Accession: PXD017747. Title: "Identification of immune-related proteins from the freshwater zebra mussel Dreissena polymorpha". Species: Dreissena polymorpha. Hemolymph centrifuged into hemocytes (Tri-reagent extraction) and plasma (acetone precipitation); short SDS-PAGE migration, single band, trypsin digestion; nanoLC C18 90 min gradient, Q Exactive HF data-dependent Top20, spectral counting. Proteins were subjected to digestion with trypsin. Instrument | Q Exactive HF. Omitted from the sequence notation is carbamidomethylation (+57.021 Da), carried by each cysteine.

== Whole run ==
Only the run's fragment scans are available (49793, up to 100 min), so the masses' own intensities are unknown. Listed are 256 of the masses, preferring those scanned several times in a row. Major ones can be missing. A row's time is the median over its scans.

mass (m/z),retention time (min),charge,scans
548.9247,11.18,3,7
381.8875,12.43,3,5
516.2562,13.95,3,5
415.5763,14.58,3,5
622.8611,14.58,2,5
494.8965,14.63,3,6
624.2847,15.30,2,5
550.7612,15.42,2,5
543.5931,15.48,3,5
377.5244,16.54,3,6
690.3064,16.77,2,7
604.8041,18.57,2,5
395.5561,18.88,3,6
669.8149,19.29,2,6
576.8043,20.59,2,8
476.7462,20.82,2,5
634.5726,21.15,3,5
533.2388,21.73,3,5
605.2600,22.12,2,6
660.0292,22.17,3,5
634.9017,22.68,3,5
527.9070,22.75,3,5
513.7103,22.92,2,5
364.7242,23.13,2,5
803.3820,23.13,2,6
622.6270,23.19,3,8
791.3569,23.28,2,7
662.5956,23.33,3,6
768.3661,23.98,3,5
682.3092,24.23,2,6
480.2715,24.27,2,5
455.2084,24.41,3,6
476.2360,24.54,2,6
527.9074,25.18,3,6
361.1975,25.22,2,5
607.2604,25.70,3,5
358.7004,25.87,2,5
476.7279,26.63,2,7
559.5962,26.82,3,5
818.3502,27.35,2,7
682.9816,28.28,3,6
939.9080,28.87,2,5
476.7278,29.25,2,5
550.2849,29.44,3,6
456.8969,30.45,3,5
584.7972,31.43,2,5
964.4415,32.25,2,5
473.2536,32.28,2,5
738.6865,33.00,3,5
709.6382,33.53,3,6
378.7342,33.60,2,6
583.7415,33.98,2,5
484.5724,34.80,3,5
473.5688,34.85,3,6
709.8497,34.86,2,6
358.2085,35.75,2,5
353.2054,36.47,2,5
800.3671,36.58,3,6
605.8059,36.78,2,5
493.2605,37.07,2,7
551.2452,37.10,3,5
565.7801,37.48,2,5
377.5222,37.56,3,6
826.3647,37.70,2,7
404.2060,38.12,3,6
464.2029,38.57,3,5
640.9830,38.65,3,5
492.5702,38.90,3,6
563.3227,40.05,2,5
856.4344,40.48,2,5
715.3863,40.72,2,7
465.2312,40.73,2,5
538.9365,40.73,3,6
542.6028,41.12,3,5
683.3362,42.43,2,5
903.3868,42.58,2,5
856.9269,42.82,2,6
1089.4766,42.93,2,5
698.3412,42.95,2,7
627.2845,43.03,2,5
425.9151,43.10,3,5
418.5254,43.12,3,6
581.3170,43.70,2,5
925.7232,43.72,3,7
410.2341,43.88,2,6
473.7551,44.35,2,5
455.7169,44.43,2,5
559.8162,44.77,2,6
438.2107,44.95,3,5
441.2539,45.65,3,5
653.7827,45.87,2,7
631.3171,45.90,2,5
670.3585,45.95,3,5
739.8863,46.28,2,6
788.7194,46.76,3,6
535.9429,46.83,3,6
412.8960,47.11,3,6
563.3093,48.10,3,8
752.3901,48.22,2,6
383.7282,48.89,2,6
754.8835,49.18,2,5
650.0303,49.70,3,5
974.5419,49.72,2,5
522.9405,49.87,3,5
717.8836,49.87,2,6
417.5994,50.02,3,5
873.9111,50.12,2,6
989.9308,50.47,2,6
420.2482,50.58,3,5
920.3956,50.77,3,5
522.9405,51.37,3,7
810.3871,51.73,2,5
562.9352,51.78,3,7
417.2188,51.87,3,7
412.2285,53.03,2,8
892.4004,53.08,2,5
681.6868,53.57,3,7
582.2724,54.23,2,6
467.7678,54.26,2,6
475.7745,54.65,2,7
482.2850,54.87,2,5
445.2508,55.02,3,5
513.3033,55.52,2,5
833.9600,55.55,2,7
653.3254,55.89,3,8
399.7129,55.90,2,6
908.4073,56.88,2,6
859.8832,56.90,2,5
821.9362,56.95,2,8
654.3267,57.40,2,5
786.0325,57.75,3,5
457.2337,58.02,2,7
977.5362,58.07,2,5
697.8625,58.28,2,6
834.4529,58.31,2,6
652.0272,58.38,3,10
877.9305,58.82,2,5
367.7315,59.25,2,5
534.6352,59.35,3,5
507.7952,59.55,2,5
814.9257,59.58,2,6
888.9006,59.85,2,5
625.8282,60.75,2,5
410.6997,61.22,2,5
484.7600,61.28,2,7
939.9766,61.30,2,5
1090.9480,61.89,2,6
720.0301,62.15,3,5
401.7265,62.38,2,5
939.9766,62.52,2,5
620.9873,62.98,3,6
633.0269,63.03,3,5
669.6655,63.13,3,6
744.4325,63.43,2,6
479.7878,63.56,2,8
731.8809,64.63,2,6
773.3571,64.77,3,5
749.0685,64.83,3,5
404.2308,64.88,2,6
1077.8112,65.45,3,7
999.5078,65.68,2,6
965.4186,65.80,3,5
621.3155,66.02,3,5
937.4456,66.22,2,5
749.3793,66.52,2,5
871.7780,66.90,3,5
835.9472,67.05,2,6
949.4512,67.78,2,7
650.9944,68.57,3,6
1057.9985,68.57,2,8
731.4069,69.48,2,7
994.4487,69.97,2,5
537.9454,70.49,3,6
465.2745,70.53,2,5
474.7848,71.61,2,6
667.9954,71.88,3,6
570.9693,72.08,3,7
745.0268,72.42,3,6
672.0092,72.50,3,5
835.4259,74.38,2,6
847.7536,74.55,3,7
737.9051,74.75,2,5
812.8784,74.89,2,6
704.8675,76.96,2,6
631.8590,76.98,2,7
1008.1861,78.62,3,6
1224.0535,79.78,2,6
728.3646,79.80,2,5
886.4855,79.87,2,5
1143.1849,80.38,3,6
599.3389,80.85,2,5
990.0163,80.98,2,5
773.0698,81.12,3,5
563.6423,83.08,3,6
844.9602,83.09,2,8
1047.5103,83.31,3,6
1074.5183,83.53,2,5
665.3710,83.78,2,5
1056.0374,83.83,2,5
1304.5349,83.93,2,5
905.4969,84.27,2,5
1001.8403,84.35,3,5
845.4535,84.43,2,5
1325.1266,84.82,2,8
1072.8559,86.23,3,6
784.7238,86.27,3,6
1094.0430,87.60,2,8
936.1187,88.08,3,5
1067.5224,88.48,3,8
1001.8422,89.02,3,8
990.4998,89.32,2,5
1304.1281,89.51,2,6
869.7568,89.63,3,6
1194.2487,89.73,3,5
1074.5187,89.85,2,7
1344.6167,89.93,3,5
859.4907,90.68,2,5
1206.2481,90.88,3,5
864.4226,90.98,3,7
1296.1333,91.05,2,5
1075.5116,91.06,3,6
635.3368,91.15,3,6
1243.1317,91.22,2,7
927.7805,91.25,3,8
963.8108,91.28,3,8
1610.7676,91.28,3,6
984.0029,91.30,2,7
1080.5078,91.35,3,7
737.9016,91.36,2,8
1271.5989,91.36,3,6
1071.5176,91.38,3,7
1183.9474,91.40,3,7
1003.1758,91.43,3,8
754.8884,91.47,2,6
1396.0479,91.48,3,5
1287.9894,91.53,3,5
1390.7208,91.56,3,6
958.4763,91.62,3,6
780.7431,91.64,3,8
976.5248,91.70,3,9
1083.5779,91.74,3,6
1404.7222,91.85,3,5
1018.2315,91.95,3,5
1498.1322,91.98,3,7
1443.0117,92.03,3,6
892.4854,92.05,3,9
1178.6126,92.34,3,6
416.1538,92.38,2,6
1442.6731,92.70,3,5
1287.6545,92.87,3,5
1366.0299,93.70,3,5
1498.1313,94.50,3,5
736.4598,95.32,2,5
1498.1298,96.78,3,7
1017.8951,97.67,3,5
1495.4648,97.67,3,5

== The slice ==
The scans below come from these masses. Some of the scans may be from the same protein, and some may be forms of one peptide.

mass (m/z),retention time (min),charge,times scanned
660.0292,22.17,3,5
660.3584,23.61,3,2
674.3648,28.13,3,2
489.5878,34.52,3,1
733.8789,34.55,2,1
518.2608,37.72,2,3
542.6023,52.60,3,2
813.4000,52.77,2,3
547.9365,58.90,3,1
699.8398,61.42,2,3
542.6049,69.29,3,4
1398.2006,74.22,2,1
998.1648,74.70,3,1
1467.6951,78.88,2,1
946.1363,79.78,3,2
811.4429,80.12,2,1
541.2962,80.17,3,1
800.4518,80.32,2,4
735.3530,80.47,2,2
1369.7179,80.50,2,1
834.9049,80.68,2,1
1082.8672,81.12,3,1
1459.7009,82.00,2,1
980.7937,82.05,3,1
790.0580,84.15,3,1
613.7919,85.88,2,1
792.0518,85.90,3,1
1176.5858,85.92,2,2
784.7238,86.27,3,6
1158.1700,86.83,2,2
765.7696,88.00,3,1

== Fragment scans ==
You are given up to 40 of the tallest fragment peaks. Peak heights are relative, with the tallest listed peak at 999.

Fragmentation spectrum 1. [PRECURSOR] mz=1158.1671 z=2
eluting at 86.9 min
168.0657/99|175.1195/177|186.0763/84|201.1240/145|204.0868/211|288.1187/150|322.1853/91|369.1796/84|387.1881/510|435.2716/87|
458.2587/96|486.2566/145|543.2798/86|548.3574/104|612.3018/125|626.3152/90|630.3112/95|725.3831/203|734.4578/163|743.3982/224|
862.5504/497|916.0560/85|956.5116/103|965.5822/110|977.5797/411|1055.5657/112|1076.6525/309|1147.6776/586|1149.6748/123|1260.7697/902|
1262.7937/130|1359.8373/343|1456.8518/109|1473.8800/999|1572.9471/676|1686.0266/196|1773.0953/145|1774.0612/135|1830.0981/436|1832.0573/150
Fragment assignments:
  175.1195 y1 +R
  322.1853 y2 +F
  435.2716 y3 +L
  548.3574 y4 +L
  734.4578 y6 +SV
  862.5504 y7 +K
  977.5797 y8 +D
  1076.6525 y9 +V
  1147.6776 y10 +A
  1260.7697 y11 +L
  1359.8373 y12 +V
  1473.8800 y13 +N
  1572.9471 y14 +V
  1686.0266 y15 +L
  1830.0981 y17 +GS
  201.1240 b2 +VT
  387.1881 b4 +AD
  486.2566 b5 +V
  543.2798 b6 +G
  630.3112 b7 +S
  743.3982 b8 +L
  956.5116 b10 +VN
  1055.5657 b11 +V
  1456.8518 y13-NH3
  369.1796 b4-H2O
  612.3018 b7-H2O
  725.3831 b8-H2O
  458.2587 a5
  288.1187 int. TAD
Candidate peptides:
1) VTADVGSLVNVLAVDKSVLLFR - firm, 99%

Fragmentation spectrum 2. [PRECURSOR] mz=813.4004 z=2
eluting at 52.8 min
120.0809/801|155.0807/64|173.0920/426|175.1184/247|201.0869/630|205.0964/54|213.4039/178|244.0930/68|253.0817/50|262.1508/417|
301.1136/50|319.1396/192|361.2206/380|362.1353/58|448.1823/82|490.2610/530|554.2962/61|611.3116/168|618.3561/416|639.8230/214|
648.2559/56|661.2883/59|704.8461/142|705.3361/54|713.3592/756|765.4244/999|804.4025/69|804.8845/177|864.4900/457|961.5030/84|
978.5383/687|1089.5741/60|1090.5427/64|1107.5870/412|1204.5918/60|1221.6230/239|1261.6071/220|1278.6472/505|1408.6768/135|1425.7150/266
Fragment assignments:
  175.1184 y1 +R
  262.1508 y2 +S
  361.2206 y3 +V
  490.2610 y4 +E
  618.3561 y5 +K
  765.4244 y6 +F
  864.4900 y7 +V
  978.5383 y8 +N
  1107.5870 y9 +E
  554.2962 y9++
  1221.6230 y10 +N
  611.3116 y10++
  1278.6472 y11 +G
  639.8230 y11++
  1425.7150 y12 +F
  713.3592 y12++
  201.0869 b2 +AE
  648.2559 b6
  961.5030 y8-NH3
  1089.5741 y9-H2O
  1090.5427 y9-NH3
  1204.5918 y10-NH3
  1261.6071 y11-NH3
  1408.6768 y12-NH3
  704.8461 y12-NH3++
  173.0920 a2
  804.4025 prec-H2O++
  804.8845 prec-NH3++
  205.0964 int. FG
  244.0930 int. NE
  301.1136 int. GNE
  319.1396 int. FGN
  448.1823 int. EFGN
  120.0809 imm. F
Candidate peptides:
1) AEFGNENVFKEVSR - firm, 99%

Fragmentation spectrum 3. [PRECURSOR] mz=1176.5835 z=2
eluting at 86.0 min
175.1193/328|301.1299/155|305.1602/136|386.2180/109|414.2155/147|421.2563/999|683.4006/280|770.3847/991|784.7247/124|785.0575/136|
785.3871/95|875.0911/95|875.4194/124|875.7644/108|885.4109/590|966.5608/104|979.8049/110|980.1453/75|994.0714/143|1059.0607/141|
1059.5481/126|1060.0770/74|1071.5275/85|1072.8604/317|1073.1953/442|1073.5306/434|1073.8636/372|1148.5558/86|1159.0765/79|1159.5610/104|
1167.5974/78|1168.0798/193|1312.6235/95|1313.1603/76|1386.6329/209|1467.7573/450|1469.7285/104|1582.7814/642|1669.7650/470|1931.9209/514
Fragment assignments:
  175.1193 y1 +R
  421.2563 y3 +VF
  770.3847 y6 +AYD
  885.4109 y7 +D
  1386.6329 y12
  1669.7650 y14 +PW
  301.1299 b3 +GWG
  414.2155 b4 +I
  683.4006 b6 +IR
  1467.7573 b13
  1582.7814 b14 +D
  1931.9209 b17 +AYD
  305.1602 y2-NH3
  386.2180 a4
  1168.0798 prec-NH3++
Candidate peptides:
1) GWGIIRPWPFAADDAYDVFR - good, 90%

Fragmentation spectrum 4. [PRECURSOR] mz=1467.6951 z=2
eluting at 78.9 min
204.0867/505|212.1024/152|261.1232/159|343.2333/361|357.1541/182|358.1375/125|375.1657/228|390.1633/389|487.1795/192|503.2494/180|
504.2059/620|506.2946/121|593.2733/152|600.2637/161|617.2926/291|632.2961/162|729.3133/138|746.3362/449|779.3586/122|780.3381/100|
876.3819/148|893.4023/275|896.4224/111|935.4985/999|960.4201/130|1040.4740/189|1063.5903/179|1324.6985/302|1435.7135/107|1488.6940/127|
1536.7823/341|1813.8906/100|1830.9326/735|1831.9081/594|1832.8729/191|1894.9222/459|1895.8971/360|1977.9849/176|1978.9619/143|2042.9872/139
Fragment assignments:
  343.2333 y3 +PVK
  506.2946 y4 +Y
  935.4985 y9
  1063.5903 y10 +K
  1324.6985 y12 +NF
  1536.7823 y14 +PD
  1894.9222 y17 +PNM[Oxidation]
  212.1024 b2 +NP
  375.1657 b3 +Y
  504.2059 b4 +E
  617.2926 b5 +I
  746.3362 b6 +E
  893.4023 b7 +F
  1040.4740 b8 +F
  1977.9849 y18-CH4SO
  357.1541 b3-H2O
  358.1375 b3-NH3
  487.1795 b4-NH3
  600.2637 b5-NH3
  729.3133 b6-NH3
  876.3819 b7-NH3
  261.1232 int. PY
  390.1633 int. PYE
  503.2494 int. PYEI
  593.2733 int. PGFGAY
  632.2961 int. PYEIE
  779.3586 int. PYEIEF
Candidate peptides:
1) NPYEIEFFPNM[Oxidation]PDNFKPGFGAYPVK - firm, 99%

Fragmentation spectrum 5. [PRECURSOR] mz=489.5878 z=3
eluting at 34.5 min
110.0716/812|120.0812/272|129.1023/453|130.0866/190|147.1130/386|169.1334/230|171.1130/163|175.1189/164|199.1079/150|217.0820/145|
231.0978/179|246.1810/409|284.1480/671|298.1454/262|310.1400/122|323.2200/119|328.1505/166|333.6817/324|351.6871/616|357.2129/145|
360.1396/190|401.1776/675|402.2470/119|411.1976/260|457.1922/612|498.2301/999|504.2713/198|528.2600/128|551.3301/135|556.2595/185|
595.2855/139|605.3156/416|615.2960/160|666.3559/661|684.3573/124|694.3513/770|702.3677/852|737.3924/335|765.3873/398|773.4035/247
Fragment assignments:
  147.1130 y1 +K
  246.1810 y2 +V
  504.2713 y4 +EQ[Deamidated]
  605.3156 y5 +T
  702.3677 y6 +P
  351.6871 y6++
  773.4035 y7 +A
  401.1776 b3 +DER
  498.2301 b4 +P
  595.2855 b5 +P
  298.1454 b5++
  694.3513 b6 +V
  765.3873 b7 +A
  129.1023 y1-H2O
  130.0866 y1-NH3
  357.2129 y3-H2O
  684.3573 y6-H2O
  217.0820 a2
  666.3559 a6
  737.3924 a7
  171.1130 int. VA
  199.1079 int. PT
  231.0978 int. TE
  310.1400 int. PTE-H2O
  328.1505 int. PTE
  360.1396 int. TEQ[Deamidated]
  457.1922 int. PTEQ[Deamidated]
  556.2595 int. PTEQ[Deamidated]V
Candidate peptides:
1) DERPPVAPTEQ[Deamidated]VK - good, 95%

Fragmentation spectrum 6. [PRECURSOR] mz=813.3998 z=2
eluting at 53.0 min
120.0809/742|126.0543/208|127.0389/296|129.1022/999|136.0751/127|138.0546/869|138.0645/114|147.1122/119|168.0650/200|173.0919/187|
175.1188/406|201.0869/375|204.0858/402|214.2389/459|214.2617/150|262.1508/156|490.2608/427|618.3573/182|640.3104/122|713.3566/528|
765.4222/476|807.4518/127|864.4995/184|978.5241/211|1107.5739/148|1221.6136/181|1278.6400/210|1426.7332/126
Same precursor as scan 2 and at about the same time. Recurring here: that scan's y5, y6, y7, y8, y9, y10, y11 and y12++.
Fragment assignments:
  175.1188 y1 +R
  262.1508 y2 +S
  490.2608 y4 +EV
  618.3573 y5 +K
  765.4222 y6 +F
  864.4995 y7 +V
  978.5241 y8 +N
  1107.5739 y9 +E
  1221.6136 y10 +N
  1278.6400 y11 +G
  713.3566 y12++ +F
  201.0869 b2 +AE
  173.0919 a2
  120.0809 imm. F
Candidate peptides:
1) AEFGNENVFKEVSR - firm, 99%

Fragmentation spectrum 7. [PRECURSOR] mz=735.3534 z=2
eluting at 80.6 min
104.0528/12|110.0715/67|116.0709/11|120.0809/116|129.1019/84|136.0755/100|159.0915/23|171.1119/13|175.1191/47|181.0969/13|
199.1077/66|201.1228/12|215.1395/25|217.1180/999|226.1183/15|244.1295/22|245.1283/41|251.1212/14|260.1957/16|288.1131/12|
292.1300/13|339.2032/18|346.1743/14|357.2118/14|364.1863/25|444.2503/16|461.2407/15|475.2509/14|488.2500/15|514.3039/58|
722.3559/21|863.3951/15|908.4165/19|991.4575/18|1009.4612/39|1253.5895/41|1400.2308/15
Fragment assignments:
  217.1180 y2 +PT
  364.1863 y3 +F
  461.2407 y4 +P
  244.1295 b2 +DK
  357.2118 b3 +L
  444.2503 b4 +S
  722.3559 b6 +MF
  908.4165 b8 +GE
  1009.4612 b9 +T
  1253.5895 b11 +PF
  199.1077 y2-H2O
  346.1743 y3-H2O
  226.1183 b2-H2O
  339.2032 b3-H2O
  991.4575 b9-H2O
  201.1228 int. LS
  245.1283 int. PF
  104.0528 imm. M
  120.0809 imm. F
Candidate peptides:
1) DKLSMFGETPFPT - firm, 99%

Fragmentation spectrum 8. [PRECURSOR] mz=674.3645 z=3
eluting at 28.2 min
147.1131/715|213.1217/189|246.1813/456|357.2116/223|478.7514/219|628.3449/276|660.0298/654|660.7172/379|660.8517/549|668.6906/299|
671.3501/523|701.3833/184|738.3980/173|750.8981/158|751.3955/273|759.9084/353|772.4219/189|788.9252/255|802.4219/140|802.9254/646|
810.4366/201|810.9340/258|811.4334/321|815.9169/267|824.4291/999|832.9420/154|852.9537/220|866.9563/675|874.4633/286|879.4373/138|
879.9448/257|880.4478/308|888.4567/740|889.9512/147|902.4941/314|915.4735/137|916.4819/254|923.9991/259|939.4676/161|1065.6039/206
Fragment assignments:
  147.1131 y1 +K
  246.1813 y2 +V
  701.3833 y6
  772.4219 y7 +A
  1065.6039 y10 +PPV
  811.4334 y14++
  671.3501 b5
  478.7514 b7++ +ER
  660.8517 b11++
  759.9084 b13++ +PT
  824.4291 b14++ +E
  888.4567 b15++ +Q
  357.2116 y3-NH3
  802.4219 y14-H2O++
  802.9254 y14-NH3++
  866.9563 y15-H2O++
  939.4676 b7-NH3
  750.8981 b13-H2O++
  751.3955 b13-NH3++
  815.9169 b14-NH3++
  879.9448 b15-NH3++
  668.6906 prec-NH3+++
  880.4478 b15-NH3++ iso1
Candidate peptides:
1) VK[Carbamyl]ERDERPPVAPTEQVK - fair, 75%
2) [Carbamyl]-VKERDERPPVAPTEQVK - speculative, 10%
Too few site-determining ions to place the modification firmly.

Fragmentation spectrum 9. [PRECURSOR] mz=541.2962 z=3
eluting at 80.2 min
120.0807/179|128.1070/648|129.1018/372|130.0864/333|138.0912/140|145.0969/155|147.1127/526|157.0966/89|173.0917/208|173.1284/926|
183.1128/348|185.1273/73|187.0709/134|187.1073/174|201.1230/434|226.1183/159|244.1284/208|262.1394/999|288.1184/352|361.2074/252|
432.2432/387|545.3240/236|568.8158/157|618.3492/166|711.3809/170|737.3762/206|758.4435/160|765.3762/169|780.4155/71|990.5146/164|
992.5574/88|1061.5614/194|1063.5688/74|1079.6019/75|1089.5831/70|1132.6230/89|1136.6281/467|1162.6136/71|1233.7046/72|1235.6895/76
Fragment assignments: none made
Candidate peptides: unidentified

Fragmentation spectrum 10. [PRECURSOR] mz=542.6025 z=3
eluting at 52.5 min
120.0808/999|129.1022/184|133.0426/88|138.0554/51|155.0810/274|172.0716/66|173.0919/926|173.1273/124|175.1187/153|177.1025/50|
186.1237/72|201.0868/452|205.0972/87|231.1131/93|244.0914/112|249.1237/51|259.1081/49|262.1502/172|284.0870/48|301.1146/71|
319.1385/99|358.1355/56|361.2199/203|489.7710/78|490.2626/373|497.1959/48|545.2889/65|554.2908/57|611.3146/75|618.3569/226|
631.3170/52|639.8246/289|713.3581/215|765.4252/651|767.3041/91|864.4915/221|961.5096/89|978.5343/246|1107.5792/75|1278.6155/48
The same neutral mass as scan 2, in a different charge state and at about the same time. Shared peaks include that scan's y6, y7, y8, y9, y9++, y10++, y11++ and y12++.
Fragment assignments:
  175.1187 y1 +R
  262.1502 y2 +S
  361.2199 y3 +V
  490.2626 y4 +E
  618.3569 y5 +K
  765.4252 y6 +F
  864.4915 y7 +V
  978.5343 y8 +N
  489.7710 y8++
  1107.5792 y9 +E
  554.2908 y9++
  611.3146 y10++ +N
  639.8246 y11++ +G
  713.3581 y12++ +F
  201.0868 b2 +AE
  961.5096 y8-NH3
  545.2889 y9-H2O++
  631.3170 y11-NH3++
  173.0919 a2
  172.0716 int. GN
  177.1025 int. FG-CO
  205.0972 int. FG
  244.0914 int. NE
  301.1146 int. GNE
  319.1385 int. FGN
  358.1355 int. NEN
  120.0808 imm. F
Candidate peptides:
1) AEFGNENVFKEVSR - firm, 99%

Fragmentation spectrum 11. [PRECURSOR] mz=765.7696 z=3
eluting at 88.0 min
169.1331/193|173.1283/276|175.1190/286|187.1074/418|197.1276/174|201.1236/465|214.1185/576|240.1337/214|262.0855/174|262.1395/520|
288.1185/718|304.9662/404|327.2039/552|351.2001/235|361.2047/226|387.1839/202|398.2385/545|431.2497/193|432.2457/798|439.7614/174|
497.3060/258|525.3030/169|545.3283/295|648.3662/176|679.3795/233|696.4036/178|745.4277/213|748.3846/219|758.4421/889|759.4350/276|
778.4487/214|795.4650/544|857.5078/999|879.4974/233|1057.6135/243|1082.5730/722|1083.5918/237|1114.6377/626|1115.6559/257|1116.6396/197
Fragment assignments:
  262.1395 y2 +DK
  361.2047 y3 +V
  432.2457 y4 +A
  545.3283 y5 +L
  758.4421 y7 +NV
  857.5078 y8 +V
  1057.6135 y10 +SL
  1114.6377 y11 +G
  525.3030 b5
  696.4036 b6 +K[Carbamyl]
  795.4650 b7 +V
  398.2385 b7++
  1082.5730 b10 +TAD
  679.3795 b6-NH3
  778.4487 b7-NH3
  879.4974 b8-NH3
  439.7614 b8-H2O++
  497.3060 a5
  169.1331 int. PV-CO
  173.1283 int. VT-CO
  197.1276 int. PV
  201.1236 int. VT
  214.1185 int. VN
  288.1185 int. TAD
  327.2039 int. VNL
  387.1839 int. VTAD
Candidate peptides:
1) TPVNLK[Carbamyl]VTADVGSLVNVLAVDK - good, 90%

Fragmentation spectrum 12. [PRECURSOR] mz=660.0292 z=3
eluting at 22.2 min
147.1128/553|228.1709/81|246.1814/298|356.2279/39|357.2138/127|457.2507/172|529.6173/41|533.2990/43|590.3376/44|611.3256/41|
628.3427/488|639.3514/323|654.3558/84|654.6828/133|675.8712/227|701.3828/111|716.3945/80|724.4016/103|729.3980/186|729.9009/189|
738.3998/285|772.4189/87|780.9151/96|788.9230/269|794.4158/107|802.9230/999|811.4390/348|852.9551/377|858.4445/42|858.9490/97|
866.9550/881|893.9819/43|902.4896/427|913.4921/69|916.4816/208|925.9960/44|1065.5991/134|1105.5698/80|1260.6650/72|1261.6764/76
Fragment assignments:
  147.1128 y1 +K
  246.1814 y2 +V
  701.3828 y6
  772.4189 y7 +A
  1065.5991 y10 +PPV
  533.2990 y10++
  675.8712 y12++ +ER
  811.4390 y14++ +RD
  228.1709 b2 +VK
  357.2138 b3 +E
  628.3427 b5 +RD
  913.4921 b7 +ER
  457.2507 b7++
  639.3514 b11++
  738.3998 b13++ +PT
  802.9230 b14++ +E
  866.9550 b15++ +Q
  916.4816 b16++ +V
  356.2279 y3-H2O
  1260.6650 b11-NH3
  729.3980 b13-H2O++
  794.4158 b14-NH3++
  858.4445 b15-NH3++
  654.3558 prec-NH3+++
  729.9009 b13-H2O++ iso1
  1261.6764 b11-NH3 iso1
Candidate peptides:
1) VKERDERPPVAPTEQVK - firm, 99%

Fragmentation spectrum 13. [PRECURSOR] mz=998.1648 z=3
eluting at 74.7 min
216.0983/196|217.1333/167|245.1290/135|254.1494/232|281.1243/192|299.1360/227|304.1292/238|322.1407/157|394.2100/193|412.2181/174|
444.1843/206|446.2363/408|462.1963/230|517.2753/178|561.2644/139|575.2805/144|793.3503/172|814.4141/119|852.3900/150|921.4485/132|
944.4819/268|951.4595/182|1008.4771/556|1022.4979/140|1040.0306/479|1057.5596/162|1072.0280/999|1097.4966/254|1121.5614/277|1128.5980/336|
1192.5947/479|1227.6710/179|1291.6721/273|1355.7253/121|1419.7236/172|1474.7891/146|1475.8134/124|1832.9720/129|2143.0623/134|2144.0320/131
Fragment assignments:
  446.2363 y4
  517.2753 y5 +A
  793.3503 y7 +EM[Oxidation]
  921.4485 y8 +K
  1008.4771 y9 +S
  1121.5614 y10 +I
  1192.5947 y11 +A
  1291.6721 y12 +V
  1419.7236 y13 +Q
  2143.0623 y20
  1072.0280 y20++
  944.4819 y9-CH4SO
  1057.5596 y10-CH4SO
  1128.5980 y11-CH4SO
  1227.6710 y12-CH4SO
  1355.7253 y13-CH4SO
  1040.0306 y20-CH4SO++
  254.1494 b3-H2O
  412.2181 b5-H2O
  575.2805 b6-H2O
  217.1333 int. PF-CO
  245.1290 int. PF
  304.1292 int. SAY-H2O
  322.1407 int. SAY
Candidate peptides:
1) GTISAYGTVPFSTGSFQVAISKEM[Oxidation]APSSR - good, 90%

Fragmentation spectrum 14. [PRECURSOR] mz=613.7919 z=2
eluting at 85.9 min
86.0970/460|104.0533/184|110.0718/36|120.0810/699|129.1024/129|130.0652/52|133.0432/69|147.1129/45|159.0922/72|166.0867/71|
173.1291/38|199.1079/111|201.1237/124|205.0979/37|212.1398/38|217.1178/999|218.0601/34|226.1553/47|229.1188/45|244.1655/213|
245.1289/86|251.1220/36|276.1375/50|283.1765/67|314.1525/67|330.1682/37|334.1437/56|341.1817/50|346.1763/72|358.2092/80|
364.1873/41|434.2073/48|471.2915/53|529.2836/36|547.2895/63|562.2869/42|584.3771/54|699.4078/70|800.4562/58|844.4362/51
Relative to scan 7, the neutral mass is about 243.12 Da lighter. Shared peaks include scan 7's y2 and y3. Shifted by that mass: scan 7's b4 to 201.1237 (b2 here).
Fragment assignments:
  217.1178 y2 +PT
  364.1873 y3 +F
  562.2869 y5 +TP
  201.1237 b2 +LS
  199.1079 y2-H2O
  346.1763 y3-H2O
  314.1525 b3-H2O
  173.1291 a2
  205.0979 int. FG
  245.1289 int. PF
  86.0970 imm. L/I
  104.0533 imm. M
  120.0810 imm. F
Candidate peptides:
1) LSMFGETPFPT - fair, 70%
2) another sequence or form - speculative, 30%

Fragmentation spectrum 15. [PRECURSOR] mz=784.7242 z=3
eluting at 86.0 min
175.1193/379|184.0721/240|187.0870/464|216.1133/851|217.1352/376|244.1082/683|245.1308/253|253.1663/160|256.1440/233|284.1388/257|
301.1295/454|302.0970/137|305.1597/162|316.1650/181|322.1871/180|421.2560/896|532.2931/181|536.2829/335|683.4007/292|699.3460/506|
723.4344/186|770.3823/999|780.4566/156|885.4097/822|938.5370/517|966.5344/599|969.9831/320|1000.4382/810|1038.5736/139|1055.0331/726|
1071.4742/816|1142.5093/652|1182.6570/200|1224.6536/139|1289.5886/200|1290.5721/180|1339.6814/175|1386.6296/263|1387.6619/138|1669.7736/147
Same neutral mass as scan 3, at another charge and at about the same time. Recurring here: that scan's b3, b6, y1, y3, y6, y7, y12 and y14.
Fragment assignments:
  175.1193 y1 +R
  322.1871 y2 +F
  421.2560 y3 +V
  536.2829 y4 +D
  699.3460 y5 +Y
  770.3823 y6 +A
  885.4097 y7 +D
  1000.4382 y8 +D
  1071.4742 y9 +A
  1142.5093 y10 +A
  1289.5886 y11 +F
  1386.6296 y12 +P
  1669.7736 y14 +PW
  969.9831 y16++ +IR
  1055.0331 y18++ +GI
  244.1082 b2 +GW
  301.1295 b3 +G
  683.4007 b6 +IIR
  780.4566 b7 +P
  966.5344 b8 +W
  532.2931 b9++ +P
  305.1597 y2-NH3
  216.1133 a2
  938.5370 a8
  217.1352 int. PF-CO
  245.1308 int. PF
  256.1440 int. PW-CO
  284.1388 int. PW
  302.0970 int. ADD
  316.1650 int. PFA
Candidate peptides:
1) GWGIIRPWPFAADDAYDVFR - firm, 99%

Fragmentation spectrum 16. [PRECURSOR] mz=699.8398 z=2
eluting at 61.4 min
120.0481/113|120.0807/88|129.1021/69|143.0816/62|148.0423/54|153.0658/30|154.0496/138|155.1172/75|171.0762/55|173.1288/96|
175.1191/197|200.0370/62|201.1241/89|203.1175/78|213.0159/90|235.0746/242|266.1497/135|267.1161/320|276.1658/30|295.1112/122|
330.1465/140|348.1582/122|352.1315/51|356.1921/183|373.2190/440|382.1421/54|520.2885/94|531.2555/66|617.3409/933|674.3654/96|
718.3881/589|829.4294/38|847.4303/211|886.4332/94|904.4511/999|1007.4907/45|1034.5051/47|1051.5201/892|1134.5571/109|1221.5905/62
Fragment assignments:
  175.1191 y1 +R
  276.1658 y2 +T
  373.2190 y3 +P
  520.2885 y4 +F
  617.3409 y5 +P
  718.3881 y6 +T
  847.4303 y7 +E
  904.4511 y8 +G
  1051.5201 y9 +F
  201.1241 b2 +LS
  348.1582 b3 +M[Oxidation]
  356.1921 y3-NH3
  886.4332 y8-H2O
  1134.5571 y10-CH4SO
  1221.5905 y11-CH4SO
  330.1465 b3-H2O
  173.1288 a2
  235.0746 int. SM[Oxidation]
  267.1161 int. M[Oxidation]F-CO
  295.1112 int. M[Oxidation]F
  352.1315 int. M[Oxidation]FG
  382.1421 int. SM[Oxidation]F
  120.0807 imm. F
Candidate peptides:
1) LSM[Oxidation]FGETPFPTR - firm, 99%

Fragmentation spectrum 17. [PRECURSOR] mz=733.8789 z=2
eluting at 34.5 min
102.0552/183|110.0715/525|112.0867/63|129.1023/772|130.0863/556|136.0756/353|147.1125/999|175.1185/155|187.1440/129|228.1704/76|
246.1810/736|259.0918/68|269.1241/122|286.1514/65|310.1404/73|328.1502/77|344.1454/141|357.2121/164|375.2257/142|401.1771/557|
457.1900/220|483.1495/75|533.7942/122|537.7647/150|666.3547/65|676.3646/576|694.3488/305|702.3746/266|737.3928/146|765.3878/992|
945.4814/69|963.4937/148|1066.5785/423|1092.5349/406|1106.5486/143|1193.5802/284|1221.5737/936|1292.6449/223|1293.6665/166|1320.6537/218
The same neutral mass as scan 5, in a different charge state and at about the same time. Recurring here: that scan's b3, b6, b7, y1, y2 and y6.
Fragment assignments:
  147.1125 y1 +K
  246.1810 y2 +V
  375.2257 y3 +Q[Deamidated]
  702.3746 y6 +PTE
  1066.5785 y10
  533.7942 y10++
  676.3646 y12++ +ER
  401.1771 b3 +DER
  694.3488 b6 +PPV
  765.3878 b7 +A
  963.4937 b9 +PT
  1092.5349 b10 +E
  1221.5737 b11 +Q[Deamidated]
  1320.6537 b12 +V
  129.1023 y1-H2O
  130.0863 y1-NH3
  228.1704 y2-H2O
  357.2121 y3-H2O
  945.4814 b9-H2O
  537.7647 b10-H2O++
  666.3547 a6
  737.3928 a7
  1193.5802 a11
  1292.6449 a12
  259.0918 int. EQ[Deamidated]
  286.1514 int. ER
  310.1404 int. PTE-H2O
  328.1502 int. PTE
  457.1900 int. PTEQ[Deamidated]
  102.0552 imm. E
  112.0867 imm. R-NH3
Candidate peptides:
1) DERPPVAPTEQ[Deamidated]VK - firm, 99%

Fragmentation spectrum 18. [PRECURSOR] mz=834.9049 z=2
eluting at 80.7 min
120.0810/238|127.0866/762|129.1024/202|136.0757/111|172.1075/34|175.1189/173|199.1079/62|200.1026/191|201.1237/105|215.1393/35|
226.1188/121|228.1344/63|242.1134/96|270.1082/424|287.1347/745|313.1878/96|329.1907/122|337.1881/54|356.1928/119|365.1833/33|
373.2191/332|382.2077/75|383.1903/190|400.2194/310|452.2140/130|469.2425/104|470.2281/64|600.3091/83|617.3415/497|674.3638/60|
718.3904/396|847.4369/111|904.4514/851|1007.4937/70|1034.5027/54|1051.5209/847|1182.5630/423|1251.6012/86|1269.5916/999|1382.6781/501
Against scan 16, the neutral mass is about 270.13 Da heavier. The peaks in common include that scan's y1, y3, y5, y6, y7, y8 and y9.
Fragment assignments:
  175.1189 y1 +R
  373.2191 y3 +PT
  617.3415 y5 +PF
  718.3904 y6 +T
  847.4369 y7 +E
  904.4514 y8 +G
  1051.5209 y9 +F
  1182.5630 y10 +M
  1269.5916 y11 +S
  1382.6781 y12 +L
  287.1347 b2 +DK[Carbamyl]
  400.2194 b3 +L
  356.1928 y3-NH3
  600.3091 y5-NH3
  1034.5027 y9-NH3
  270.1082 b2-NH3
  382.2077 b3-H2O
  383.1903 b3-NH3
  469.2425 b4-H2O
  470.2281 b4-NH3
  199.1079 int. TP
  201.1237 int. LS
  120.0810 imm. F
Candidate peptides:
1) DK[Carbamyl]LSMFGETPFPTR - fair, 70%
2) [Carbamyl]-DKLSMFGETPFPTR - speculative, 20%
Too few site-determining ions to place the modification firmly.

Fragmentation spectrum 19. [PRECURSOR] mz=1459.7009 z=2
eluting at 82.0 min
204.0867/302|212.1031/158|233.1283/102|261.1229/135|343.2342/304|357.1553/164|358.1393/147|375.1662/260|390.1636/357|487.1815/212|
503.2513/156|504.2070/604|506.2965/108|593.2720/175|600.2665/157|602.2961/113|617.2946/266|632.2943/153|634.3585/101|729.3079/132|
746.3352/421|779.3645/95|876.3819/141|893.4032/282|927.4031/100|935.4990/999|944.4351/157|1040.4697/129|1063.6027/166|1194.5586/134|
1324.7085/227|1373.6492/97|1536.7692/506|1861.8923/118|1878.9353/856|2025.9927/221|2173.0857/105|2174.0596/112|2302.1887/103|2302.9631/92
Against scan 4, this peptide measures about 15.99 Da lighter. Recurring here: that scan's b7, b8, y3, y4, y9, y10, y12 and y14. Moved by the same mass: that scan's y17 to 1878.9353.
Fragment assignments:
  343.2342 y3 +PVK
  506.2965 y4 +Y
  634.3585 y6 +GA
  935.4990 y9 +PGF
  1063.6027 y10 +K
  1324.7085 y12 +NF
  1536.7692 y14 +PD
  1878.9353 y17 +PNM
  2025.9927 y18 +F
  2173.0857 y19 +F
  212.1031 b2 +NP
  375.1662 b3 +Y
  504.2070 b4 +E
  617.2946 b5 +I
  746.3352 b6 +E
  893.4032 b7 +F
  1040.4697 b8 +F
  1861.8923 y17-NH3
  357.1553 b3-H2O
  358.1393 b3-NH3
  487.1815 b4-NH3
  600.2665 b5-NH3
  729.3079 b6-NH3
  876.3819 b7-NH3
  233.1283 int. PY-CO
  261.1229 int. PY
  390.1636 int. PYE
  503.2513 int. PYEI
  593.2720 int. PGFGAY
  602.2961 int. PDNFK
  632.2943 int. PYEIE
  779.3645 int. PYEIEF
Candidate peptides:
1) NPYEIEFFPNMPDNFKPGFGAYPVK - firm, 99%

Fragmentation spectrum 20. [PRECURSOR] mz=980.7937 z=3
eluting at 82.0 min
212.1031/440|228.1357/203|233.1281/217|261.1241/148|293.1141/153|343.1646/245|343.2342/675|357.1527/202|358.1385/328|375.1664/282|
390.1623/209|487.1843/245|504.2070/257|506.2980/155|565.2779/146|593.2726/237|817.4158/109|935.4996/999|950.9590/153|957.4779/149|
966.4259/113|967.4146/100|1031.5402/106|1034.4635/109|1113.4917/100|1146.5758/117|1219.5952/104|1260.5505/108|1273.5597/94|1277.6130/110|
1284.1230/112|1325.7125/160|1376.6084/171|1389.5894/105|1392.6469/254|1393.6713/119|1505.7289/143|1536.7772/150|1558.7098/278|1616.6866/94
Fragment assignments: none made
Candidate peptides: not identified

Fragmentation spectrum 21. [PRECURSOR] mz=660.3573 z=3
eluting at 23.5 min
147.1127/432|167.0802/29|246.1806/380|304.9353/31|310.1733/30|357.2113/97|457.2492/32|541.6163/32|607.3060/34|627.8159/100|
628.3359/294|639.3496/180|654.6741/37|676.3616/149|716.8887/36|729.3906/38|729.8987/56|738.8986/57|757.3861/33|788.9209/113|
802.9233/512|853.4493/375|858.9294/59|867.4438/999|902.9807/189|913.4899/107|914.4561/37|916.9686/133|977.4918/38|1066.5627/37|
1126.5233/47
Compared with scan 12, the neutral mass is about 0.98 Da heavier. The peaks in common include that scan's b3, b5, b7, b7++, b11++, b14++, y1 and y2. Moved by the same mass, divided by the ion's charge: that scan's b15++ to 867.4438, b16++ to 916.9686, y10 to 1066.5627, y12++ to 676.3616.
Fragment assignments:
  147.1127 y1 +K
  246.1806 y2 +V
  1066.5627 y10
  676.3616 y12++ +ER
  541.6163 y14+++ +RD
  357.2113 b3 +VKE
  628.3359 b5 +RD
  757.3861 b6 +E
  913.4899 b7 +R
  457.2492 b7++
  639.3496 b11++
  802.9233 b14++ +PTE
  867.4438 b15++ +Q[Deamidated]
  916.9686 b16++ +V
  729.3906 b13-H2O++
  729.8987 b13-NH3++
  858.9294 b15-NH3++
  654.6741 prec-NH3+++
Candidate peptides:
1) VKERDERPPVAPTEQ[Deamidated]VK - good, 95%

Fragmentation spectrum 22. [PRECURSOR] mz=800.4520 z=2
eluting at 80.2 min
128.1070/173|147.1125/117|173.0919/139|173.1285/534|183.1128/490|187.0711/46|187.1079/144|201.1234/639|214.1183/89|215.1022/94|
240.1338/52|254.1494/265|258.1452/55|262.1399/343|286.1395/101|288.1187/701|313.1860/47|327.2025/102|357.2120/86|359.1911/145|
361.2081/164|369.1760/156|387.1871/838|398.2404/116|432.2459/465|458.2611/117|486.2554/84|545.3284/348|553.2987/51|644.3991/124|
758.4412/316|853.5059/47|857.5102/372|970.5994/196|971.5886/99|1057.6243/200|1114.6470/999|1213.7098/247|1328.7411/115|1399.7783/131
Against scan 1, this peptide measures about 715.43 Da lighter. Shared peaks include that scan's b2, b4 and b5. Shifted by that mass: that scan's y10 to 432.2459 (y4 here), y11 to 545.3284 (y5 here), y12 to 644.3991 (y6 here), y13 to 758.4412 (y7 here), y14 to 857.5102 (y8 here).
Fragment assignments:
  147.1125 y1 +K
  262.1399 y2 +D
  361.2081 y3 +V
  432.2459 y4 +A
  545.3284 y5 +L
  644.3991 y6 +V
  758.4412 y7 +N
  857.5102 y8 +V
  970.5994 y9 +L
  1057.6243 y10 +S
  1114.6470 y11 +G
  1213.7098 y12 +V
  1328.7411 y13 +D
  1399.7783 y14 +A
  201.1234 b2 +VT
  387.1871 b4 +AD
  486.2554 b5 +V
  183.1128 b2-H2O
  254.1494 b3-H2O
  369.1760 b4-H2O
  173.1285 a2
  359.1911 a4
  458.2611 a5
  173.0919 int. TA
  187.0711 int. AD
  187.1079 int. DV-CO
  214.1183 int. VN
  215.1022 int. DV
  240.1338 int. GSL-H2O
  258.1452 int. GSL
  286.1395 int. ADV
  288.1187 int. TAD
  313.1860 int. VNV
  327.2025 int. LVN
  357.2120 int. VGSL
  398.2404 int. NVLA
Candidate peptides:
1) VTADVGSLVNVLAVDK - firm, 99%

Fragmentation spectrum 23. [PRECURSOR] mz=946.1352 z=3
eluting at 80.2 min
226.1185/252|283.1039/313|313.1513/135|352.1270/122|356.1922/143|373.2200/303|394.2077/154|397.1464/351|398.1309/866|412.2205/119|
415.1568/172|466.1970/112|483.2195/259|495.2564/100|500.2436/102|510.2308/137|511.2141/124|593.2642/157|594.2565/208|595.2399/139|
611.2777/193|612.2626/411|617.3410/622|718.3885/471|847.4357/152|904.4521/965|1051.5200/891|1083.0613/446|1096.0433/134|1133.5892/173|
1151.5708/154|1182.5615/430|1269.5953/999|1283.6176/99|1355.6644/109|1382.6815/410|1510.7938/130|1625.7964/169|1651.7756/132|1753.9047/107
Fragment assignments: none made
Candidate peptides: no confident match

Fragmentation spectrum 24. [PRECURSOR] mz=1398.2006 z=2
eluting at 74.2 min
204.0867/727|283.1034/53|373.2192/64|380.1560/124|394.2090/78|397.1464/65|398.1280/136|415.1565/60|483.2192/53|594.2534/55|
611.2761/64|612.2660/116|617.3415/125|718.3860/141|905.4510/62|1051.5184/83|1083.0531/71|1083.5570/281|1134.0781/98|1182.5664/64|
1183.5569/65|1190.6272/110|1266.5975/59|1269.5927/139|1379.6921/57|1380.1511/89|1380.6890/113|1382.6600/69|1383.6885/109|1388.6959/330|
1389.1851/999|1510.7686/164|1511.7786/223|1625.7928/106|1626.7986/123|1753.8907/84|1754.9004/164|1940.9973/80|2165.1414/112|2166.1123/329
Fragment assignments:
  373.2192 y3 +PTR
  617.3415 y5 +PF
  718.3860 y6 +T
  1051.5184 y9 +FGE
  1182.5664 y10 +M
  1269.5927 y11 +S
  1510.7686 y13 +KL
  1625.7928 y14 +D
  1753.8907 y15 +K
  1083.0531 y19++
  415.1565 b4
  283.1034 b3-NH3
  397.1464 b4-H2O
  398.1280 b4-NH3
  611.2761 b6-H2O
  612.2660 b6-NH3
  1266.5975 b12-NH3
  1083.5570 y19++ iso1
  1511.7786 y13 iso1
  1626.7986 y14 iso1
  1754.9004 y15 iso1
Candidate peptides:
1) QGNDITPQSVKDKLSMFGETPFPTR at M+2 - tentative, 60%
2) QGNDITPQ[Deamidated]SVKDKLSMFGETPFPTR at M+1 - tentative, 40%
Deamidation and a 13C precursor both add about 1 Da.

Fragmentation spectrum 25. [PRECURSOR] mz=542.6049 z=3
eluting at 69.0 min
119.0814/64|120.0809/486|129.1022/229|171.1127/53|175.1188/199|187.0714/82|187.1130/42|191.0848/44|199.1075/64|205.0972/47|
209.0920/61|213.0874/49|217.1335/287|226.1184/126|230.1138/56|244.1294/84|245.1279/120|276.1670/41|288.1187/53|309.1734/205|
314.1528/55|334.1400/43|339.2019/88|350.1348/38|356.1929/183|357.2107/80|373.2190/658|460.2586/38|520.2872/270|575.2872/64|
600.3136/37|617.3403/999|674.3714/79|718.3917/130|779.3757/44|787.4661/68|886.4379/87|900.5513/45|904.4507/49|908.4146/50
Relative to scan 7, this peptide measures about 156.10 Da heavier. The peaks in common include scan 7's b2, b3 and b8. Shifted by that mass: scan 7's y2 to 373.2190 (y3 here), y3 to 520.2872 (y4 here), y4 to 617.3403 (y5 here).
Fragment assignments:
  175.1188 y1 +R
  276.1670 y2 +T
  373.2190 y3 +P
  187.1130 y3++
  520.2872 y4 +F
  617.3403 y5 +P
  309.1734 y5++
  718.3917 y6 +T
  904.4507 y8 +GE
  244.1294 b2 +DK
  357.2107 b3 +L
  575.2872 b5 +SM
  779.3757 b7 +FG
  908.4146 b8 +E
  356.1929 y3-NH3
  600.3136 y5-NH3
  886.4379 y8-H2O
  226.1184 b2-H2O
  339.2019 b3-H2O
  171.1127 int. TP-CO
  187.0714 int. GE
  199.1075 int. TP
  205.0972 int. FG
  217.1335 int. PF-CO
  245.1279 int. PF
  288.1187 int. GET
  334.1400 int. FGE
  460.2586 int. KLSM
  120.0809 imm. F
Candidate peptides:
1) DKLSMFGETPFPTR - firm, 99%

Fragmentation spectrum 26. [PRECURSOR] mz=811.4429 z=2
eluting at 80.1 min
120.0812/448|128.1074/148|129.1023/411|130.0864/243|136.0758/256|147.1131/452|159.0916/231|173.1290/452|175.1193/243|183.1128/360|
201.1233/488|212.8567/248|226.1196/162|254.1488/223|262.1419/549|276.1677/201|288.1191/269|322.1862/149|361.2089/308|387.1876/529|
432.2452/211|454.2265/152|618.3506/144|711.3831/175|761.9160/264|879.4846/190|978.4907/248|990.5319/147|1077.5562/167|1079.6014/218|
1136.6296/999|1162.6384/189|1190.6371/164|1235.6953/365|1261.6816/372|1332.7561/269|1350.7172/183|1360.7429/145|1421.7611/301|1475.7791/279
Fragment assignments: none made
Candidate peptides: no reliable match

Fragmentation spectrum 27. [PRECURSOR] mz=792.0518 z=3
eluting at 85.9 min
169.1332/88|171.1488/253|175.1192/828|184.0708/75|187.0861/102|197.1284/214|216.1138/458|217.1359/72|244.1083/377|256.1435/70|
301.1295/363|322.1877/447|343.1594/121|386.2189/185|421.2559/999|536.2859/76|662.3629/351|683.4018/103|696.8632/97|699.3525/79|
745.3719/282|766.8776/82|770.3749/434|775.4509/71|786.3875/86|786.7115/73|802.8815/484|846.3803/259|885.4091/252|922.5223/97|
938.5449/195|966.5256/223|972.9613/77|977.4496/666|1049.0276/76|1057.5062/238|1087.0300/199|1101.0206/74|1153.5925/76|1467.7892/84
Against scan 3, this peptide measures about 21.98 Da heavier. The peaks in common include that scan's b3, b6, y1, y3, y6 and y7.
Fragment assignments:
  175.1192 y1 +R
  322.1877 y2 +F
  421.2559 y3 +V
  536.2859 y4 +D
  699.3525 y5 +Y
  770.3749 y6 +A
  885.4091 y7 +D
  846.3803 y14++
  244.1083 b2 +GW
  301.1295 b3 +G
  683.4018 b6 +IIR
  966.5256 b8 +PW
  745.3719 b13++
  802.8815 b14++ +D
  977.4496 b17++ +AYD
  1057.5062 y18-NH3++
  216.1138 a2
  786.3875 prec-NH3+++
Candidate peptides:
1) GWGIIRPWPFAADDAYDVFR with a sodium ion in place of a proton (+21.982 Da); the site is not settled - good, 90%

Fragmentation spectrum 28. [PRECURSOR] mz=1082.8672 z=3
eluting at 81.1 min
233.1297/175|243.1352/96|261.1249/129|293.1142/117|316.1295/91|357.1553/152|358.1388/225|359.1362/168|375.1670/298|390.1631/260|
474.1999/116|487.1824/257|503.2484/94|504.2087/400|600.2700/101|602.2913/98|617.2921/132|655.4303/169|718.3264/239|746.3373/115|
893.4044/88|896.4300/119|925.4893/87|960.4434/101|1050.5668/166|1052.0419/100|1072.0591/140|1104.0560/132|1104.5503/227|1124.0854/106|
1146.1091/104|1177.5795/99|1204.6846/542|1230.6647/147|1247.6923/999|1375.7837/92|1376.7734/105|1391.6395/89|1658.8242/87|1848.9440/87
Fragment assignments:
  655.4303 y5
  1247.6923 y11
  1375.7837 y12 +K
  1104.0560 y19++
  1177.5795 y20++ +F
  375.1670 b3 +NPY
  504.2087 b4 +E
  617.2921 b5 +I
  746.3373 b6 +E
  893.4044 b7 +F
  1230.6647 y11-NH3
  1072.0591 y19-CH4SO++
  357.1553 b3-H2O
  358.1388 b3-NH3
  487.1824 b4-NH3
  600.2700 b5-NH3
  233.1297 int. PY-CO
  243.1352 int. EI
  261.1249 int. PY
  293.1142 int. YE
  359.1362 int. PNM[Oxidation]
  390.1631 int. PYE
  474.1999 int. PDNF
  503.2484 int. PYEI
  602.2913 int. PDNFK
  1104.5503 y19++ iso1
Candidate peptides:
1) NPYEIEFFPNM[Oxidation]PDNFKPGFGAYPVK[Carbamyl]IR - speculative, 35%
2) another sequence or form - fair, 65%

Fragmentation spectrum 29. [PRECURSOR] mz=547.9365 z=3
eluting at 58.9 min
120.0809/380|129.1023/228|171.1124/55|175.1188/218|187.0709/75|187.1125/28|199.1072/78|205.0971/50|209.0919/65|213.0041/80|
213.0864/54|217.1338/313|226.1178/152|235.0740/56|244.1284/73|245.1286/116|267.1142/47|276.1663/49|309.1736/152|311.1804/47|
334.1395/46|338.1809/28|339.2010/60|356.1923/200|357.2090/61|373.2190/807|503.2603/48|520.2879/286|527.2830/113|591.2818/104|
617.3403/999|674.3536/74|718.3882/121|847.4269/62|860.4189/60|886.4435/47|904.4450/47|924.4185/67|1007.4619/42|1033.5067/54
Relative to scan 25, this peptide measures about 15.99 Da heavier. Shared peaks include scan 25's y2, y3, y3++, y4, y5, y5++, y6 and y8. Shifted by that mass: scan 25's b5 to 591.2818, b8 to 924.4185.
Fragment assignments:
  175.1188 y1 +R
  276.1663 y2 +T
  373.2190 y3 +P
  187.1125 y3++
  520.2879 y4 +F
  617.3403 y5 +P
  309.1736 y5++
  718.3882 y6 +T
  847.4269 y7 +E
  904.4450 y8 +G
  244.1284 b2 +DK
  357.2090 b3 +L
  591.2818 b5 +SM[Oxidation]
  924.4185 b8 +FGE
  356.1923 y3-NH3
  503.2603 y4-NH3
  886.4435 y8-H2O
  1033.5067 y9-H2O
  226.1178 b2-H2O
  339.2010 b3-H2O
  527.2830 b5-CH4SO
  674.3536 b6-CH4SO
  860.4189 b8-CH4SO
  171.1124 int. TP-CO
  187.0709 int. GE
  199.1072 int. TP
  205.0971 int. FG
  217.1338 int. PF-CO
  235.0740 int. SM[Oxidation]
  245.1286 int. PF
  334.1395 int. FGE
  120.0809 imm. F
Candidate peptides:
1) DKLSM[Oxidation]FGETPFPTR - firm, 99%

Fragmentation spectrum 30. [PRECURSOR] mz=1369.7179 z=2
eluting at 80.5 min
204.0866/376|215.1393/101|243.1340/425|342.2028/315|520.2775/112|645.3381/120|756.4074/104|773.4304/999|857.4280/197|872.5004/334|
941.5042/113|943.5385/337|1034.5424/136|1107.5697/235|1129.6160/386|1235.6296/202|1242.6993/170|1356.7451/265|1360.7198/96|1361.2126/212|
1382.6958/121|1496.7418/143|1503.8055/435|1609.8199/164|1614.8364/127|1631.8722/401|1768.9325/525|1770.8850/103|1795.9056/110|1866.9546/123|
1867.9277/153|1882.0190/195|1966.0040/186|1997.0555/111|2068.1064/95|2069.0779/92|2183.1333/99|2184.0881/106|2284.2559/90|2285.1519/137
Fragment assignments:
  520.2775 y4
  773.4304 y6 +PR
  872.5004 y7 +V
  943.5385 y8 +A
  1129.6160 y9 +W
  1242.6993 y10 +L
  1356.7451 y11 +N
  1503.8055 y12 +F
  1631.8722 y13 +Q
  1768.9325 y14 +H
  1882.0190 y15 +L
  941.5042 y15++
  1997.0555 y16 +D
  1034.5424 y17++ +A
  243.1340 b2 +LE
  342.2028 b3 +V
  857.4280 b8
  1107.5697 b10 +LH
  1235.6296 b11 +Q
  1382.6958 b12 +F
  1496.7418 b13 +N
  1609.8199 b14 +L
  1795.9056 b15 +W
  1866.9546 b16 +A
  1966.0040 b17 +V
  756.4074 y6-NH3
  1614.8364 y13-NH3
  215.1393 a2
  1360.7198 prec-H2O++
  1361.2126 prec-NH3++
Candidate peptides:
1) LEVLTDADLHQFNLWAVPRPEFK - firm, 99%

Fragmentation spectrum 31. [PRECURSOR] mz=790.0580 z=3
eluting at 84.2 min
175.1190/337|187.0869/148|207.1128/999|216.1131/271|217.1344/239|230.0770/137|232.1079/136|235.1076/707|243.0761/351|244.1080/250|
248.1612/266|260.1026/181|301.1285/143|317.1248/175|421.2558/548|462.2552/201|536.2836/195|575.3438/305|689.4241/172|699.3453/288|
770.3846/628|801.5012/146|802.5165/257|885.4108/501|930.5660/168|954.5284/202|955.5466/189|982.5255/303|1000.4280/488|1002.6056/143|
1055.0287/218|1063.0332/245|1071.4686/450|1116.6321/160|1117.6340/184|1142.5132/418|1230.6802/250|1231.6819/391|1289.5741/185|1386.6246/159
Fragment assignments:
  175.1190 y1 +R
  421.2558 y3 +VF
  536.2836 y4 +D
  699.3453 y5 +Y
  770.3846 y6 +A
  885.4108 y7 +D
  1000.4280 y8 +D
  1071.4686 y9 +A
  1142.5132 y10 +A
  1289.5741 y11 +F
  1386.6246 y12 +P
  1055.0287 y18++
  260.1026 b2 +GW[Oxidation]
  317.1248 b3 +G
  982.5255 b8
  232.1079 a2
  954.5284 a8
  207.1128 int. AY-CO
  235.1076 int. AY
Candidate peptides:
1) GW[Oxidation]GIIRPWPFAADDAYDVFR - tentative, 45%
2) GWGIIRPW[Oxidation]PFAADDAYDVFR - speculative, 25%
3) another sequence or form - speculative, 30%
Too few site-determining ions to place the modification firmly.

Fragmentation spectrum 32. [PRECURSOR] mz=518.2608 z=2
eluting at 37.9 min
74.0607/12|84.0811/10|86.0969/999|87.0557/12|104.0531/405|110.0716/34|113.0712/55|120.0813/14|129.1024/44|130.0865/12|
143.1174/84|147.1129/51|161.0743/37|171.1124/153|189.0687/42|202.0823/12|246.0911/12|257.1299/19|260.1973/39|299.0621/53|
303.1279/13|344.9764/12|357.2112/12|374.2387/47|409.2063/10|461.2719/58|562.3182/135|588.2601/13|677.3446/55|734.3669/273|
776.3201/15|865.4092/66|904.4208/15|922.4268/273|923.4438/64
Fragment assignments:
  147.1129 y1 +K
  260.1973 y2 +L
  374.2387 y3 +N
  461.2719 y4 +S
  562.3182 y5 +T
  677.3446 y6 +D
  734.3669 y7 +G
  865.4092 y8 +M
  922.4268 y9 +G
  171.1124 b2 +IG
  776.3201 b8
  129.1024 y1-H2O
  130.0865 y1-NH3
  357.2112 y3-NH3
  904.4208 y9-H2O
  143.1174 a2
  161.0743 int. GM-CO
  189.0687 int. GM
  202.0823 int. SN
  246.0911 int. GMG
  303.1279 int. TSN
  74.0607 imm. T
  84.0811 imm. K-NH3
  86.0969 imm. L/I
  87.0557 imm. N
  104.0531 imm. M
Candidate peptides:
1) IGMGDTSNLK - firm, 99%

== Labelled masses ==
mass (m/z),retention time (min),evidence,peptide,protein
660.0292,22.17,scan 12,VKERDERPPVAPTEQVK,Uncharacterized protein (A0A9D4K9F4)
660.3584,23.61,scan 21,VKERDERPPVAPTEQ[Deamidated]VK,Uncharacterized protein (A0A9D4K9F4)
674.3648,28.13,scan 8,VK[Carbamyl]ERDERPPVAPTEQVK (site uncertain),Uncharacterized protein (A0A9D4K9F4)
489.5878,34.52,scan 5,DERPPVAPTEQ[Deamidated]VK,Uncharacterized protein (A0A9D4K9F4)
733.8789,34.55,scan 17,DERPPVAPTEQ[Deamidated]VK,Uncharacterized protein (A0A9D4K9F4)
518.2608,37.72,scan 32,IGMGDTSNLK,Uncharacterized protein (A0A9D4K9F4)
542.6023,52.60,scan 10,AEFGNENVFKEVSR,Uncharacterized protein (A0A9D4K9F4)
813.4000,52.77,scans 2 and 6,AEFGNENVFKEVSR,Uncharacterized protein (A0A9D4K9F4)
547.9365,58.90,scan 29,DKLSM[Oxidation]FGETPFPTR,Uncharacterized protein (A0A9D4K9F4)
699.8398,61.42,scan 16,LSM[Oxidation]FGETPFPTR,Uncharacterized protein (A0A9D4K9F4)
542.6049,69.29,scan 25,DKLSMFGETPFPTR,Uncharacterized protein (A0A9D4K9F4)
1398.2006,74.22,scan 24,QGNDITPQSVKDKLSMFGETPFPTR at M+2 (uncertain),Uncharacterized protein (A0A9D4K9F4)
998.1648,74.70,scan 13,GTISAYGTVPFSTGSFQVAISKEM[Oxidation]APSSR,Uncharacterized protein (A0A9D4K9F4)
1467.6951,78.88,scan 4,NPYEIEFFPNM[Oxidation]PDNFKPGFGAYPVK,Uncharacterized protein (A0A9D4K9F4)
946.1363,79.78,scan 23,not assigned,-
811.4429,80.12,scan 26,not assigned,-
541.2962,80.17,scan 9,not assigned,-
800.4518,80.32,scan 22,VTADVGSLVNVLAVDK,Uncharacterized protein (A0A9D4K9F4)
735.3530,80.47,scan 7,DKLSMFGETPFPT,Uncharacterized protein (A0A9D4K9F4)
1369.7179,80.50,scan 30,LEVLTDADLHQFNLWAVPRPEFK,Uncharacterized protein (A0A9D4K9F4)
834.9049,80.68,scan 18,DK[Carbamyl]LSMFGETPFPTR (site uncertain),Uncharacterized protein (A0A9D4K9F4)
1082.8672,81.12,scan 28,NPYEIEFFPNM[Oxidation]PDNFKPGFGAYPVK[Carbamyl]IR (only a guess),"Uncharacterized protein (A0A9D4K9F4), if the peptide is right"
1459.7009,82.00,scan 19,NPYEIEFFPNMPDNFKPGFGAYPVK,Uncharacterized protein (A0A9D4K9F4)
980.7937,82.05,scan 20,not assigned,-
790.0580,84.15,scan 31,GW[Oxidation]GIIRPWPFAADDAYDVFR (only a guess),"Uncharacterized protein (A0A9D4K9F4), if the peptide is right"
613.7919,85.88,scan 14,LSMFGETPFPT (uncertain),"Uncharacterized protein (A0A9D4K9F4), if the peptide is right"
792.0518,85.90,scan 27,GWGIIRPWPFAADDAYDVFR with a sodium ion in place of a proton (+21.982 Da) (unlocalised),Uncharacterized protein (A0A9D4K9F4)
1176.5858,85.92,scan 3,GWGIIRPWPFAADDAYDVFR,Uncharacterized protein (A0A9D4K9F4)
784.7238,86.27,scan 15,GWGIIRPWPFAADDAYDVFR,Uncharacterized protein (A0A9D4K9F4)
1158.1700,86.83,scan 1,VTADVGSLVNVLAVDKSVLLFR,Uncharacterized protein (A0A9D4K9F4)
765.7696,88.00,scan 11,TPVNLK[Carbamyl]VTADVGSLVNVLAVDK,Uncharacterized protein (A0A9D4K9F4)

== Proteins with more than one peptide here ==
- Scans 1, 2, 3, 4, 5, 6, 7, 8, 10, 11, 12, 13, 15, 16, 17, 18, 19, 21, 22, 24, 25, 27, 29, 30 and 32: 15 peptides of Uncharacterized protein (DPMN_108715, A0A9D4K9F4). These scans cover residues 378-402, 405-421, 490-503, 514-523, 549-577, 619-691 and 695-717 of its 1146 residues. Scans 14, 28 and 31 may belong here too.